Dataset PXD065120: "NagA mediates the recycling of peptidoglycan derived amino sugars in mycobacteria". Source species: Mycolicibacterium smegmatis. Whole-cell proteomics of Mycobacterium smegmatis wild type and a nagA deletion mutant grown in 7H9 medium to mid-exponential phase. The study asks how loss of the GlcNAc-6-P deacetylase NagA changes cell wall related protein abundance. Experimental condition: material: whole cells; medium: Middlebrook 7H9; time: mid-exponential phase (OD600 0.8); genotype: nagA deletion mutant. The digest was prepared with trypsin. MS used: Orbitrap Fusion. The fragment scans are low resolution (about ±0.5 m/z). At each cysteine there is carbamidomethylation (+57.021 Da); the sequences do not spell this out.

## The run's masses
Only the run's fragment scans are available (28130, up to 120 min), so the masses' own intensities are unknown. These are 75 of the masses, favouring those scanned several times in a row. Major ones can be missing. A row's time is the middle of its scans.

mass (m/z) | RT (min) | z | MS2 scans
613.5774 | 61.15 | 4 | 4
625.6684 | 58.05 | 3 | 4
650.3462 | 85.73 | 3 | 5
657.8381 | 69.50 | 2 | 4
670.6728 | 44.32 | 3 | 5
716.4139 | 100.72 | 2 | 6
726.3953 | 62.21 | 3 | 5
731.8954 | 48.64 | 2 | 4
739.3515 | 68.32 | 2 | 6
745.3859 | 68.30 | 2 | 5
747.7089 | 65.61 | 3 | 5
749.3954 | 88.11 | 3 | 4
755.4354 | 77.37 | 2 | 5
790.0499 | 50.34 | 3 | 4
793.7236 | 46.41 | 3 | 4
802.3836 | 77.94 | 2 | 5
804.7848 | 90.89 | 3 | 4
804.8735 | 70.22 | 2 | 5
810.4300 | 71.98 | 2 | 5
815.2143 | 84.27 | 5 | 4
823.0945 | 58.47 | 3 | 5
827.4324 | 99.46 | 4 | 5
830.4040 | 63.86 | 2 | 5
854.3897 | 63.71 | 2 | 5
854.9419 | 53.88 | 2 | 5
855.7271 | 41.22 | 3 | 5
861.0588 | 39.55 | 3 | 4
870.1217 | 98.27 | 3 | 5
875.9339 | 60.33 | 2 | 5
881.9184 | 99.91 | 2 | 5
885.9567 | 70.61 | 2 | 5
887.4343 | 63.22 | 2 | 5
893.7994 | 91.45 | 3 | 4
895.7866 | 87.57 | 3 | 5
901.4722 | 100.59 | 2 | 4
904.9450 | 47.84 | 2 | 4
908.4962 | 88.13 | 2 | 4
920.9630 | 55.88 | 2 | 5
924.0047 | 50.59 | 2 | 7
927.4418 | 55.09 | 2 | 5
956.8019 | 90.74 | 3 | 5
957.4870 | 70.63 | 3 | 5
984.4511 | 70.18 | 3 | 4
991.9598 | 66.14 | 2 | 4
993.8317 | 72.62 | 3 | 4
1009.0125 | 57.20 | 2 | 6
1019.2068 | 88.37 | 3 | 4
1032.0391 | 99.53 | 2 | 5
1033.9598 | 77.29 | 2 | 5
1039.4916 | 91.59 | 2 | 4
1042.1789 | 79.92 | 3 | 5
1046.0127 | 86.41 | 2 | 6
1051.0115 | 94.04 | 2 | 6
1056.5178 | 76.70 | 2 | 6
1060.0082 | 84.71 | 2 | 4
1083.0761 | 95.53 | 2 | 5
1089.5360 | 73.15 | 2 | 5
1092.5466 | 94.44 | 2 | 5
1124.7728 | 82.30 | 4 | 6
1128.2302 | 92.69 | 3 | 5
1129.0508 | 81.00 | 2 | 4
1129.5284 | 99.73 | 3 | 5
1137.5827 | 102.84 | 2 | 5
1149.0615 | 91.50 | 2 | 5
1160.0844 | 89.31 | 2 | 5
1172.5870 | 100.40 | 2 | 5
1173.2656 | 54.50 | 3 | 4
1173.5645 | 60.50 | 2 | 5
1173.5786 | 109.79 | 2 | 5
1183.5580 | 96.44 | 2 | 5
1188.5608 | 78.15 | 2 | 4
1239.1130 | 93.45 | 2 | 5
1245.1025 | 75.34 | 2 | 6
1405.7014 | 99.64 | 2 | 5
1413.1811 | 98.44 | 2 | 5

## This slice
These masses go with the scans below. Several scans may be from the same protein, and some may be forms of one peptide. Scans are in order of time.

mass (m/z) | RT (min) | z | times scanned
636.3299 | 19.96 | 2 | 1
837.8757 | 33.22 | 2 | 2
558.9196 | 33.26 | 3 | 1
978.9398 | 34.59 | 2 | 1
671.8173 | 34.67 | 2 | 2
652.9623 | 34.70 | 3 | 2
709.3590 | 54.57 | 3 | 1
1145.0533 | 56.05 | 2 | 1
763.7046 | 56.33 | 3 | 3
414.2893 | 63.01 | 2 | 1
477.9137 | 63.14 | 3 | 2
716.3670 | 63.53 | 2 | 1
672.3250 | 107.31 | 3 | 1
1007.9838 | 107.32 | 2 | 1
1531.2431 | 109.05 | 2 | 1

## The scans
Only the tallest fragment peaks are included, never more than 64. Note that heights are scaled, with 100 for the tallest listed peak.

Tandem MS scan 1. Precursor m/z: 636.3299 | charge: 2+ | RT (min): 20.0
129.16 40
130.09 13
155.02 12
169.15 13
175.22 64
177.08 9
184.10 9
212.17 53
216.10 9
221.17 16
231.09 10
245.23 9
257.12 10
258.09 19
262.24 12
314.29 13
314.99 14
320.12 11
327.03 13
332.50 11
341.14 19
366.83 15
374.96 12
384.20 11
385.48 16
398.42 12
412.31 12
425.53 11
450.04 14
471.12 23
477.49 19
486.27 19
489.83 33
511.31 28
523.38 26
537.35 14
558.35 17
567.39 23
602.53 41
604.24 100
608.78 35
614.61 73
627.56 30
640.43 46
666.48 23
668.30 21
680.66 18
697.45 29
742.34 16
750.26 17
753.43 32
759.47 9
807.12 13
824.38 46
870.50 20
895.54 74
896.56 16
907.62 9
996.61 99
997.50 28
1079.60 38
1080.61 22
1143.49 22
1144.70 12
Matched peaks: 175.22: y1, 258.09: b2-H2O, 511.31: y5, 627.56: p-H2O++, 640.43: y6, 753.43: y7, 824.38: y8, 895.54: y9, 896.56: y9 13C, 996.61: y10, 997.50: y10 13C, 1079.60: b11-H2O, 1143.49: y11
Possible peptides: {"KM(ox)TAALEAAGHR": "99%"}
Source protein: Prolyl oligopeptidase family protein (MSMEG_0899, A0QQW4)

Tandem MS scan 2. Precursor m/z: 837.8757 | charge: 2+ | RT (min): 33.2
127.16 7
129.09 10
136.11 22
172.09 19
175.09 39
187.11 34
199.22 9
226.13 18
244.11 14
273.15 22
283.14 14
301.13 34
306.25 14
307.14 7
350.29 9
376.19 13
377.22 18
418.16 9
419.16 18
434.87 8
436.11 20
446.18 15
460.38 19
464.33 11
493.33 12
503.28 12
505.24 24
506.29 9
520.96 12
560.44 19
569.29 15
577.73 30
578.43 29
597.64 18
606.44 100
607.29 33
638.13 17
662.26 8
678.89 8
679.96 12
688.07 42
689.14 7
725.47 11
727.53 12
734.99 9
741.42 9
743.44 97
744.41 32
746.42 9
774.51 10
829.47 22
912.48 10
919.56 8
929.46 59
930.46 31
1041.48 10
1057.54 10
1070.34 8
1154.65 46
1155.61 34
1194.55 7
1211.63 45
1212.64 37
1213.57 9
Matched peaks: 136.11: immonium Y, 172.09: b3, 175.09: y1, 273.15: a4, 283.14: b4-H2O, 301.13: b4, 306.25: y2, 377.22: y3, 436.11: a5, 446.18: b5-H2O, 464.33: b5, 503.28: b6-H2O, 505.24: y4, 506.29: y4 13C, 577.73: y9++, 606.44: y5 or y10++, 688.07: y11++, 725.47: y6-H2O, 743.44: y6, 744.41: y6 13C, 746.42: b8, 912.48: y7-NH3, 929.46: y7, 930.46: y7 13C, 1041.48: a10, 1057.54: y8, 1154.65: y9, 1155.61: y9 13C, 1194.55: y10-NH3, 1211.63: y10, 1212.64: y10 13C
Possible peptides: {"GGGEYGPQWHTQAMR": "99%"}
Source protein: Prolyl oligopeptidase family protein (MSMEG_0899, A0QQW4)

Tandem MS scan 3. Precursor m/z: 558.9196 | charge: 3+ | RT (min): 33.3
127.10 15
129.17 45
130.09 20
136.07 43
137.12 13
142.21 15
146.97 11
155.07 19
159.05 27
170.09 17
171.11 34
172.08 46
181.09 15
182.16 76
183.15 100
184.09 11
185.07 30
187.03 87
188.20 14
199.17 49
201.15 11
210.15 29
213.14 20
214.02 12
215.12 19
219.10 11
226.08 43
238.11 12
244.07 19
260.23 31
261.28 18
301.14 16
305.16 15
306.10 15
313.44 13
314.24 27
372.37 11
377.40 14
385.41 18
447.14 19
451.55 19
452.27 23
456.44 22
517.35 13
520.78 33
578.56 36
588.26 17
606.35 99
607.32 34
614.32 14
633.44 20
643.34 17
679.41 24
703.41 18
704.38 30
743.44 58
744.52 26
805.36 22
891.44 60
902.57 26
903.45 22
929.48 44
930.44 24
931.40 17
Same neutral mass as scan 2, in a different charge state and at about the same time. Recurring here: that scan's b3, b4, y2, y6 and y7.
Matched peaks: 136.07: immonium Y, 159.05: immonium W, 172.08: b3, 301.14: b4, 306.10: y2, 372.37: y6++, 606.35: y5, 607.32: y5 13C, 743.44: y6, 744.52: y6 13C, 929.48: y7, 930.44: y7 13C
Possible peptides: {"GGGEYGPQWHTQAMR": "99%"}
Source protein: Prolyl oligopeptidase family protein (MSMEG_0899, A0QQW4)

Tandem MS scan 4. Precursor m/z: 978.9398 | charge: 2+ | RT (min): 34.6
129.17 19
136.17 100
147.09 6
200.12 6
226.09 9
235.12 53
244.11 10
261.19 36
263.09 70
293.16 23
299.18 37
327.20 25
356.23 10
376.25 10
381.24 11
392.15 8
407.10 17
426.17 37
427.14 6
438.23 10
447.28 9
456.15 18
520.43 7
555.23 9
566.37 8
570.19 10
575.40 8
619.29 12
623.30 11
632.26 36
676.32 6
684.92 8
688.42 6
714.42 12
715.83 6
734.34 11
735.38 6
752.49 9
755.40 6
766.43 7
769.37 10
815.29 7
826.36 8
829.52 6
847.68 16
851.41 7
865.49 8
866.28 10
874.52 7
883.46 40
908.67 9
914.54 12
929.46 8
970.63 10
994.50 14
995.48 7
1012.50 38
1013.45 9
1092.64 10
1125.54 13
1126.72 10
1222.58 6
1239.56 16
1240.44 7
Matched peaks: 129.17: y1-H2O, 136.17: immonium Y, 147.09: y1, 235.12: a2, 244.11: y2-NH3, 261.19: y2, 263.09: b2, 376.25: y3, 426.17: b3, 427.14: b3 13C, 447.28: y4, 575.40: y6, 632.26: y7, 684.92: y14++, 766.43: y15++, 769.37: y8, 815.29: b6-NH3, 826.36: y9, 865.49: y10-H2O, 866.28: y10-NH3, 883.46: y10, 929.46: y17++, 994.50: y11-H2O, 1012.50: y11, 1013.45: y11 13C, 1125.54: y12, 1126.72: y12 13C, 1222.58: y13-NH3, 1239.56: y13, 1240.44: y13 13C
Possible peptides: {"VYYYENIEGGHGGAADNK": "99%"}
Source protein: Prolyl oligopeptidase family protein (MSMEG_0899, A0QQW4)

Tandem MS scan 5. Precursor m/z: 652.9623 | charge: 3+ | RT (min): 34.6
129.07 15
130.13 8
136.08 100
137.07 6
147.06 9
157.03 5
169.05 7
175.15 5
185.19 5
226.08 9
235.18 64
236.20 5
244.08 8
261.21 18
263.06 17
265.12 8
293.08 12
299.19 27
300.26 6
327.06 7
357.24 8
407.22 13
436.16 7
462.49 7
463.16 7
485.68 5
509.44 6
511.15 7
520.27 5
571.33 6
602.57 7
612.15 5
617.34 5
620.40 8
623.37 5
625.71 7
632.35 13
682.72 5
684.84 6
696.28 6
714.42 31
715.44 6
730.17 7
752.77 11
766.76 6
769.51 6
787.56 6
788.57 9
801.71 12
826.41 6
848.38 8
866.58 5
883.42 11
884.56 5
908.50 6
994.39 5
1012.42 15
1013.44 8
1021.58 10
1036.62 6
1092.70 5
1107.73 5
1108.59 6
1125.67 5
The same neutral mass as scan 4, in a different charge state and at about the same time. Recurring here: that scan's y1, y2, y7, y9, y10, y11, y12 and y14++.
Matched peaks: 129.07: y1-H2O, 136.08: immonium Y, 147.06: y1, 235.18: a2, 244.08: y2-NH3, 261.21: y2, 263.06: b2, 571.33: b4-H2O, 620.40: y13++, 632.35: y7, 684.84: y14++, 826.41: y9, 883.42: y10, 884.56: y10 13C, 994.39: y11-H2O, 1012.42: y11, 1013.44: y11 13C, 1125.67: y12
Possible peptides: {"VYYYENIEGGHGGAADNK": "99%"}
Source protein: Prolyl oligopeptidase family protein (MSMEG_0899, A0QQW4)

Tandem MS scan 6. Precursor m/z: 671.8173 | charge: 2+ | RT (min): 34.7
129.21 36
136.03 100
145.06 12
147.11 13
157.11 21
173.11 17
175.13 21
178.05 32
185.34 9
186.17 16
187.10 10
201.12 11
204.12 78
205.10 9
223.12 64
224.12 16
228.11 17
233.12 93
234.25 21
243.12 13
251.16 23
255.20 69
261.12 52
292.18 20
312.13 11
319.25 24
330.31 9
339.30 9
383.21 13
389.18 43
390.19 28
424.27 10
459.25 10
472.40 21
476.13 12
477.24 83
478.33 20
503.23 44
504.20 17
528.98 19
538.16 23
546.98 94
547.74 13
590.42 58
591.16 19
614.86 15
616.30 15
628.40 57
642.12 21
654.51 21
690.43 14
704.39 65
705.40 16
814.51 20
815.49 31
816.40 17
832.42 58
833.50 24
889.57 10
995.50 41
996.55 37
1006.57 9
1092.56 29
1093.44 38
Matched peaks: 129.21: y1-H2O, 147.11: y1, 186.17: y2-H2O, 204.12: y2, 223.12: a2, 233.12: b2-H2O, 251.16: b2, 319.25: y3, 390.19: y4, 459.25: y5-H2O, 477.24: y5, 478.33: y5 13C, 546.98: y10++, 590.42: y6, 704.39: y7, 705.40: y7 13C, 832.42: y8, 833.50: y8 13C, 995.50: y9, 1006.57: b9-H2O, 1092.56: y10
Possible peptides: {"YSPYQNISADGK": "99%"}
Source protein: Prolyl oligopeptidase family protein (MSMEG_0899, A0QQW4)

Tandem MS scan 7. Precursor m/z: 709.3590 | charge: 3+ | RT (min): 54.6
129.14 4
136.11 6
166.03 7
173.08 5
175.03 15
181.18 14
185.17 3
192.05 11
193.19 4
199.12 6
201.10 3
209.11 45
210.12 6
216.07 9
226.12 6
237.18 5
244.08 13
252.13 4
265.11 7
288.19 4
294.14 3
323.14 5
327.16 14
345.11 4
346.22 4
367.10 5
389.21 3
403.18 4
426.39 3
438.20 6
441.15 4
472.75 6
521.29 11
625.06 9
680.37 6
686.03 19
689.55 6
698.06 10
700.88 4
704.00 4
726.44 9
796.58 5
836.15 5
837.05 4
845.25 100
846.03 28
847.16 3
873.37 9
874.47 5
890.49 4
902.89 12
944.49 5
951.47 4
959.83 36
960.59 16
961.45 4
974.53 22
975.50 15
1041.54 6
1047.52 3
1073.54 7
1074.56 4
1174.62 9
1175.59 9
Matched peaks: 175.03: y1, 181.18: a2, 209.11: b2, 288.19: y2, 323.14: b3, 389.21: y3, 438.20: b4, 625.06: y11++, 686.03: y18+++, 689.55: y12++, 845.25: y15++, 902.89: y16++, 959.83: y17++
Possible peptides: {"AHNDPTLEALGGERFETIR": "99%"}
Source protein: Prolyl oligopeptidase family protein (MSMEG_0899, A0QQW4)

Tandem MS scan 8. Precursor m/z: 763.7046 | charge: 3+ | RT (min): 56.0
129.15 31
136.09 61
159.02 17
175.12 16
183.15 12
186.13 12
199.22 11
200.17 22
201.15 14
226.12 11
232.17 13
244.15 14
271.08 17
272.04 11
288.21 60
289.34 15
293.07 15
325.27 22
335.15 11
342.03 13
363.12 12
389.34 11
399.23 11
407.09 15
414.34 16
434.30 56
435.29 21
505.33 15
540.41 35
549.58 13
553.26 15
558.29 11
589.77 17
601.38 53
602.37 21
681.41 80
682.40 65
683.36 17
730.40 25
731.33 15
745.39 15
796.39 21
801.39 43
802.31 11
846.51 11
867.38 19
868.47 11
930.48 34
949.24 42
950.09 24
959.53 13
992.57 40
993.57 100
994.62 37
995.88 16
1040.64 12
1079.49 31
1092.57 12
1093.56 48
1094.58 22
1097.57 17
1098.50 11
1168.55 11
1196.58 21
Matched peaks: 129.15: a1, 136.09: immonium Y, 175.12: y1, 186.13: a2, 288.21: y2, 325.27: b3-H2O, 434.30: b8++, 540.41: b10-H2O++, 549.58: b10++, 553.26: b5, 589.77: b11-H2O++, 601.38: y5, 602.37: y5 13C, 730.40: y6, 731.33: y6 13C, 796.39: b7, 801.39: y7, 802.31: y7 13C, 867.38: b8, 868.47: b8 13C, 930.48: y8, 992.57: b18-H2O++, 1079.49: b10-H2O, 1093.56: y9, 1094.58: y9 13C, 1097.57: b10, 1098.50: b10 13C, 1196.58: b11
Possible peptides: {"RGEPLENAETVYEAEPTDIR": "99%"}
Source protein: Prolyl oligopeptidase family protein (MSMEG_0899, A0QQW4)

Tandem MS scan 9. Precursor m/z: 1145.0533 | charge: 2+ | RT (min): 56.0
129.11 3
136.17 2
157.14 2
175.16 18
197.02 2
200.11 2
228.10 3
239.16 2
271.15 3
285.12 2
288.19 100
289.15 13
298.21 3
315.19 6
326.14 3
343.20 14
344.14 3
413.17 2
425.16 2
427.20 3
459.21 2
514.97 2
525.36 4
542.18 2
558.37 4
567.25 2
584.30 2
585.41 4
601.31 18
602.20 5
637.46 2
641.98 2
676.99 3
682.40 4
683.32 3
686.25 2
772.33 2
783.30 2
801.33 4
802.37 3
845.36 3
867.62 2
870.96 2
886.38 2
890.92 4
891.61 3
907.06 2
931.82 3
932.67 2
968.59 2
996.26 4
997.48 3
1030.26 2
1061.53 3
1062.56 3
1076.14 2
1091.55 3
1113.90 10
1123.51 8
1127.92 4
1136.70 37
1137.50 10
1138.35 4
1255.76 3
Same neutral mass as scan 8, at another charge and at about the same time. The peaks in common include scan 8's y1, y2, y5 and y7.
Matched peaks: 129.11: a1, 136.17: immonium Y, 157.14: y1-H2O, 175.16: y1, 197.02: b2-NH3, 271.15: y2-NH3, 288.19: y2, 315.19: a3, 326.14: b3-NH3, 343.20: b3, 525.36: a5, 584.30: y5-NH3, 601.31: y5, 602.20: y5 13C, 682.40: b6, 783.30: y7-H2O, 801.33: y7, 802.37: y7 13C, 968.59: a9
Possible peptides: {"RGEPLENAETVYEAEPTDIR": "90%"}
Source protein: Prolyl oligopeptidase family protein (MSMEG_0899, A0QQW4)

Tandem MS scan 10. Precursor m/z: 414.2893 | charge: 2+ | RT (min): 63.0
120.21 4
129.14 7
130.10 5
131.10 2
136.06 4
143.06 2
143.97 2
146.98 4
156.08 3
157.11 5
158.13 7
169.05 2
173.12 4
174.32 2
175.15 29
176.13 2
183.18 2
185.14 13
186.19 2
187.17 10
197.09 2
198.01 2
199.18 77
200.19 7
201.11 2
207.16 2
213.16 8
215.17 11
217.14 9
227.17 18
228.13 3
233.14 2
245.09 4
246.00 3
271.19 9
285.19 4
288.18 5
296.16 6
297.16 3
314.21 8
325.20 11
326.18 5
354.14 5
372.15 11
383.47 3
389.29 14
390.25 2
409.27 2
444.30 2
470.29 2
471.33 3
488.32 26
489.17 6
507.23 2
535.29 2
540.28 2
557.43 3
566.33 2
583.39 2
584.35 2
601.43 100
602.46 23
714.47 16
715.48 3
Matched peaks: 157.11: y1-H2O, 158.13: y1-NH3, 175.15: y1, 199.18: a2, 227.17: b2, 271.19: y2-NH3, 288.18: y2, 372.15: y3-NH3, 389.29: y3, 390.25: y3 13C, 470.29: y4-H2O, 471.33: y4-NH3, 488.32: y4, 489.17: y4 13C, 601.43: y5, 602.46: y5 13C, 714.47: y6, 715.48: y6 13C
Possible peptides: {"LILVTLR": "98%"}
Source protein: Prolyl oligopeptidase family protein (MSMEG_0899, A0QQW4)

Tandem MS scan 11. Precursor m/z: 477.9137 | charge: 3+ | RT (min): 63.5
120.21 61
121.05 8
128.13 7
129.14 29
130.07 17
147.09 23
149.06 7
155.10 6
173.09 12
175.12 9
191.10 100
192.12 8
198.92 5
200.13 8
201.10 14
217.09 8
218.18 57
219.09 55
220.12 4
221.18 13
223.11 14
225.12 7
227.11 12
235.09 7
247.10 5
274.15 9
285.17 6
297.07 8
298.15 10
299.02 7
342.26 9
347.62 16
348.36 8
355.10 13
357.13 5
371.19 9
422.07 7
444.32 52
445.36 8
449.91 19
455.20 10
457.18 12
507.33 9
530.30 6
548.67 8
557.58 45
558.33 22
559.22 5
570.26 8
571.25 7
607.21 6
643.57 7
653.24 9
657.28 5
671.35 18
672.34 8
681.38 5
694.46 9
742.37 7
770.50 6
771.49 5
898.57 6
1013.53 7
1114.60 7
Matched peaks: 120.21: immonium F, 129.14: y1-H2O, 147.09: y1, 191.10: a2, 200.13: y2-H2O, 201.10: b2-H2O or y2-NH3, 218.18: y2, 347.62: y6++, 444.32: y4, 445.36: y4 13C, 449.91: y8++, 507.33: y9++, 557.58: y5 or y10++, 643.57: b12++, 694.46: y6, 898.57: y8, 1013.53: y9, 1114.60: y10
Possible peptides: {"AFVTDGFHLPEAK": "99%"}
Source protein: Prolyl oligopeptidase family protein (MSMEG_0899, A0QQW4)

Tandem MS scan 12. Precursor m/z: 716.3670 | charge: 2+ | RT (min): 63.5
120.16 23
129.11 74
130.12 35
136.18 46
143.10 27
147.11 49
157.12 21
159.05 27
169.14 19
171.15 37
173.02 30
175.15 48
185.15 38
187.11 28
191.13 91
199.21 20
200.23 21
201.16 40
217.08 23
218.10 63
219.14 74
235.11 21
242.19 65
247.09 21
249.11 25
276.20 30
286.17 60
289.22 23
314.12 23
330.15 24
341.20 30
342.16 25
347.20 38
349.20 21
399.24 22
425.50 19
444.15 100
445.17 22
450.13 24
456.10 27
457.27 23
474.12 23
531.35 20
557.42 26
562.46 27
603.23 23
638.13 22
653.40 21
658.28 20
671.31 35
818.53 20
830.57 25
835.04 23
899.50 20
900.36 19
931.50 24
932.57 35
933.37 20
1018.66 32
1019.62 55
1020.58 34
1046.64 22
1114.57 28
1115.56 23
The same neutral mass as scan 11, at another charge and at about the same time. Recurring here: that scan's y1, y2, y4 and y10.
Matched peaks: 120.16: immonium F, 129.11: y1-H2O, 147.11: y1, 191.13: a2, 200.23: y2-H2O, 201.16: b2-H2O or y2-NH3, 218.10: y2, 219.14: b2, 330.15: y3-NH3, 347.20: y3, 444.15: y4, 445.17: y4 13C, 557.42: y5, 1114.57: y10, 1115.56: y10 13C
Possible peptides: {"AFVTDGFHLPEAK": "99%"}
Source protein: Prolyl oligopeptidase family protein (MSMEG_0899, A0QQW4)

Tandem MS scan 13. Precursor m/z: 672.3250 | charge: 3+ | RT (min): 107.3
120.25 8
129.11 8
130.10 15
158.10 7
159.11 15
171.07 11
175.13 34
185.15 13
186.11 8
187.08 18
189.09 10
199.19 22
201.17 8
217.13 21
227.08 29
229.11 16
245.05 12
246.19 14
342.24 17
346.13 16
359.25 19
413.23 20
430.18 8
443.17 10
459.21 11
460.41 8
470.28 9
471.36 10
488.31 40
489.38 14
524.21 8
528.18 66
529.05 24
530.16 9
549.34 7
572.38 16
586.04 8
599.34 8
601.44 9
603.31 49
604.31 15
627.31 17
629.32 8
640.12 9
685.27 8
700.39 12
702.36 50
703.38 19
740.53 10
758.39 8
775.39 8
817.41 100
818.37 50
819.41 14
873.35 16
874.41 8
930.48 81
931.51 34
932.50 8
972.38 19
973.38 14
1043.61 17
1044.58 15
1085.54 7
Matched peaks: 158.10: y1-NH3, 159.11: immonium W, 175.13: y1, 189.09: a2, 217.13: b2, 229.11: y2-NH3, 246.19: y2, 342.24: y3-NH3, 346.13: b3, 359.25: y3, 443.17: b4, 470.28: y4-H2O, 488.31: y4, 489.38: y4 13C, 603.31: y5, 604.31: y5 13C, 629.32: y11++, 685.27: y6-NH3, 702.36: y6, 703.38: y6 13C, 758.39: b6, 817.41: y7, 818.37: y7 13C, 873.35: b7, 874.41: b7 13C, 930.48: y8, 931.51: y8 13C, 972.38: b8, 973.38: b8 13C, 1043.61: y9, 1085.54: b9
Possible peptides: {"TDEPEWDVIIDVDELAR": "99%"}
Source protein: Prolyl oligopeptidase family protein (MSMEG_0899, A0QQW4)

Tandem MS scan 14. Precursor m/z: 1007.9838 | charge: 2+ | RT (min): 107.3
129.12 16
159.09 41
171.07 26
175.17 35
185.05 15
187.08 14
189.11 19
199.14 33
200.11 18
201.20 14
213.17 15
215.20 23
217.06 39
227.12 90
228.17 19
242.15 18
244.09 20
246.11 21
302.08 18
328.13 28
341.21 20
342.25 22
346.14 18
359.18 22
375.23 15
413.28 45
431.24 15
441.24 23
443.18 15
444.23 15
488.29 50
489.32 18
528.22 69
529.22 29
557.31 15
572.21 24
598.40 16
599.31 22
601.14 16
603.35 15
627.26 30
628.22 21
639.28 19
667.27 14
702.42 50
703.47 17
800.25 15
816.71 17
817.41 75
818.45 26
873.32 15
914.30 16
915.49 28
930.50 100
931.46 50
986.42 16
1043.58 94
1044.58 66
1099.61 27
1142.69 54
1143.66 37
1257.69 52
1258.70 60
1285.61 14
The same neutral mass as scan 13, at another charge and at about the same time. The peaks in common include scan 13's y2, y3, y4, y5, y6, y7, y8 and y9.
Matched peaks: 159.09: immonium W, 175.17: y1, 189.11: a2, 199.14: b2-H2O, 217.06: b2, 246.11: y2, 328.13: b3-H2O, 341.21: y3-H2O, 342.25: y3-NH3, 346.14: b3, 359.18: y3, 443.18: b4, 488.29: y4, 489.32: y4 13C, 572.21: b5, 603.35: y5, 702.42: y6, 703.47: y6 13C, 817.41: y7, 818.45: y7 13C, 873.32: b7, 930.50: y8, 931.46: y8 13C, 1043.58: y9, 1044.58: y9 13C, 1142.69: y10, 1143.66: y10 13C, 1257.69: y11, 1285.61: a11
Possible peptides: {"TDEPEWDVIIDVDELAR": "99%"}
Source protein: Prolyl oligopeptidase family protein (MSMEG_0899, A0QQW4)

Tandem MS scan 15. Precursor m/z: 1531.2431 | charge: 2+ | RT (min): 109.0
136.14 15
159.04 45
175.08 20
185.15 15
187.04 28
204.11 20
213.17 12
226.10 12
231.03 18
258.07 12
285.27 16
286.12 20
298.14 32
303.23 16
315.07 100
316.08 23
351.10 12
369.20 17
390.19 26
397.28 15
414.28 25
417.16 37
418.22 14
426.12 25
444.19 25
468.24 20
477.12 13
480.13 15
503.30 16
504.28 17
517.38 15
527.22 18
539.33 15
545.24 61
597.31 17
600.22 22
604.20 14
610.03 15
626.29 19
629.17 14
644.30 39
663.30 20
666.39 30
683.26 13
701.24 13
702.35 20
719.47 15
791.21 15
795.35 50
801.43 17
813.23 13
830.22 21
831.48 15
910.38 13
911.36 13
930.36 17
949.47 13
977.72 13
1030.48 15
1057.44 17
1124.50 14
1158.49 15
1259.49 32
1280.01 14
Matched peaks: 136.14: immonium Y, 159.04: immonium W, 175.08: y1, 213.17: b2-H2O, 231.03: b2, 286.12: y3-NH3, 303.23: y3, 390.19: y4, 417.16: b3, 418.22: b3 13C, 503.30: y5, 527.22: b4-H2O, 545.24: b4, 626.29: b5-H2O, 644.30: b5, 666.39: y6, 683.26: b6-H2O, 701.24: b6, 795.35: y7, 813.23: b7-NH3, 830.22: b7, 910.38: y8, 1030.48: b9, 1057.44: y9, 1158.49: y10, 1259.49: y11
Possible peptides: {"TEWQVGEVTYPAGSLLATTFDEYLSGAR": "99%"}
Source protein: Prolyl oligopeptidase family protein (MSMEG_0899, A0QQW4)

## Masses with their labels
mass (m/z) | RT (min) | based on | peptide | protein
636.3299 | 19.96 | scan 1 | KM(ox)TAALEAAGHR | Prolyl oligopeptidase family protein (A0QQW4)
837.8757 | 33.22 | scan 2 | GGGEYGPQWHTQAMR | Prolyl oligopeptidase family protein (A0QQW4)
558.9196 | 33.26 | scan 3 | GGGEYGPQWHTQAMR | Prolyl oligopeptidase family protein (A0QQW4)
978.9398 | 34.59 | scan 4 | VYYYENIEGGHGGAADNK | Prolyl oligopeptidase family protein (A0QQW4)
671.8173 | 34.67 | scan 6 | YSPYQNISADGK | Prolyl oligopeptidase family protein (A0QQW4)
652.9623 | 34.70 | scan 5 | VYYYENIEGGHGGAADNK | Prolyl oligopeptidase family protein (A0QQW4)
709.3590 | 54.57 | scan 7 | AHNDPTLEALGGERFETIR | Prolyl oligopeptidase family protein (A0QQW4)
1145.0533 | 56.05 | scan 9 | RGEPLENAETVYEAEPTDIR | Prolyl oligopeptidase family protein (A0QQW4)
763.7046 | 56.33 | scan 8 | RGEPLENAETVYEAEPTDIR | Prolyl oligopeptidase family protein (A0QQW4)
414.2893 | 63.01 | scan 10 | LILVTLR | Prolyl oligopeptidase family protein (A0QQW4)
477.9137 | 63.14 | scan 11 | AFVTDGFHLPEAK | Prolyl oligopeptidase family protein (A0QQW4)
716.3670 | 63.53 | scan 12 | AFVTDGFHLPEAK | Prolyl oligopeptidase family protein (A0QQW4)
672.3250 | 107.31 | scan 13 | TDEPEWDVIIDVDELAR | Prolyl oligopeptidase family protein (A0QQW4)
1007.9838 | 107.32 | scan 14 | TDEPEWDVIIDVDELAR | Prolyl oligopeptidase family protein (A0QQW4)
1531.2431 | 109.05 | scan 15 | TEWQVGEVTYPAGSLLATTFDEYLSGAR | Prolyl oligopeptidase family protein (A0QQW4)

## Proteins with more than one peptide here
- Scans 1, 2, 3, 4, 5, 6, 7, 8, 9, 10, 11, 12, 13, 14 and 15: 10 peptides of Prolyl oligopeptidase family protein (MSMEG_0899, A0QQW4). These scans cover residues 26-44, 91-107, 151-163, 199-218, 277-304, 328-334, 478-492, 586-597 and 619-648 of its 671 residues.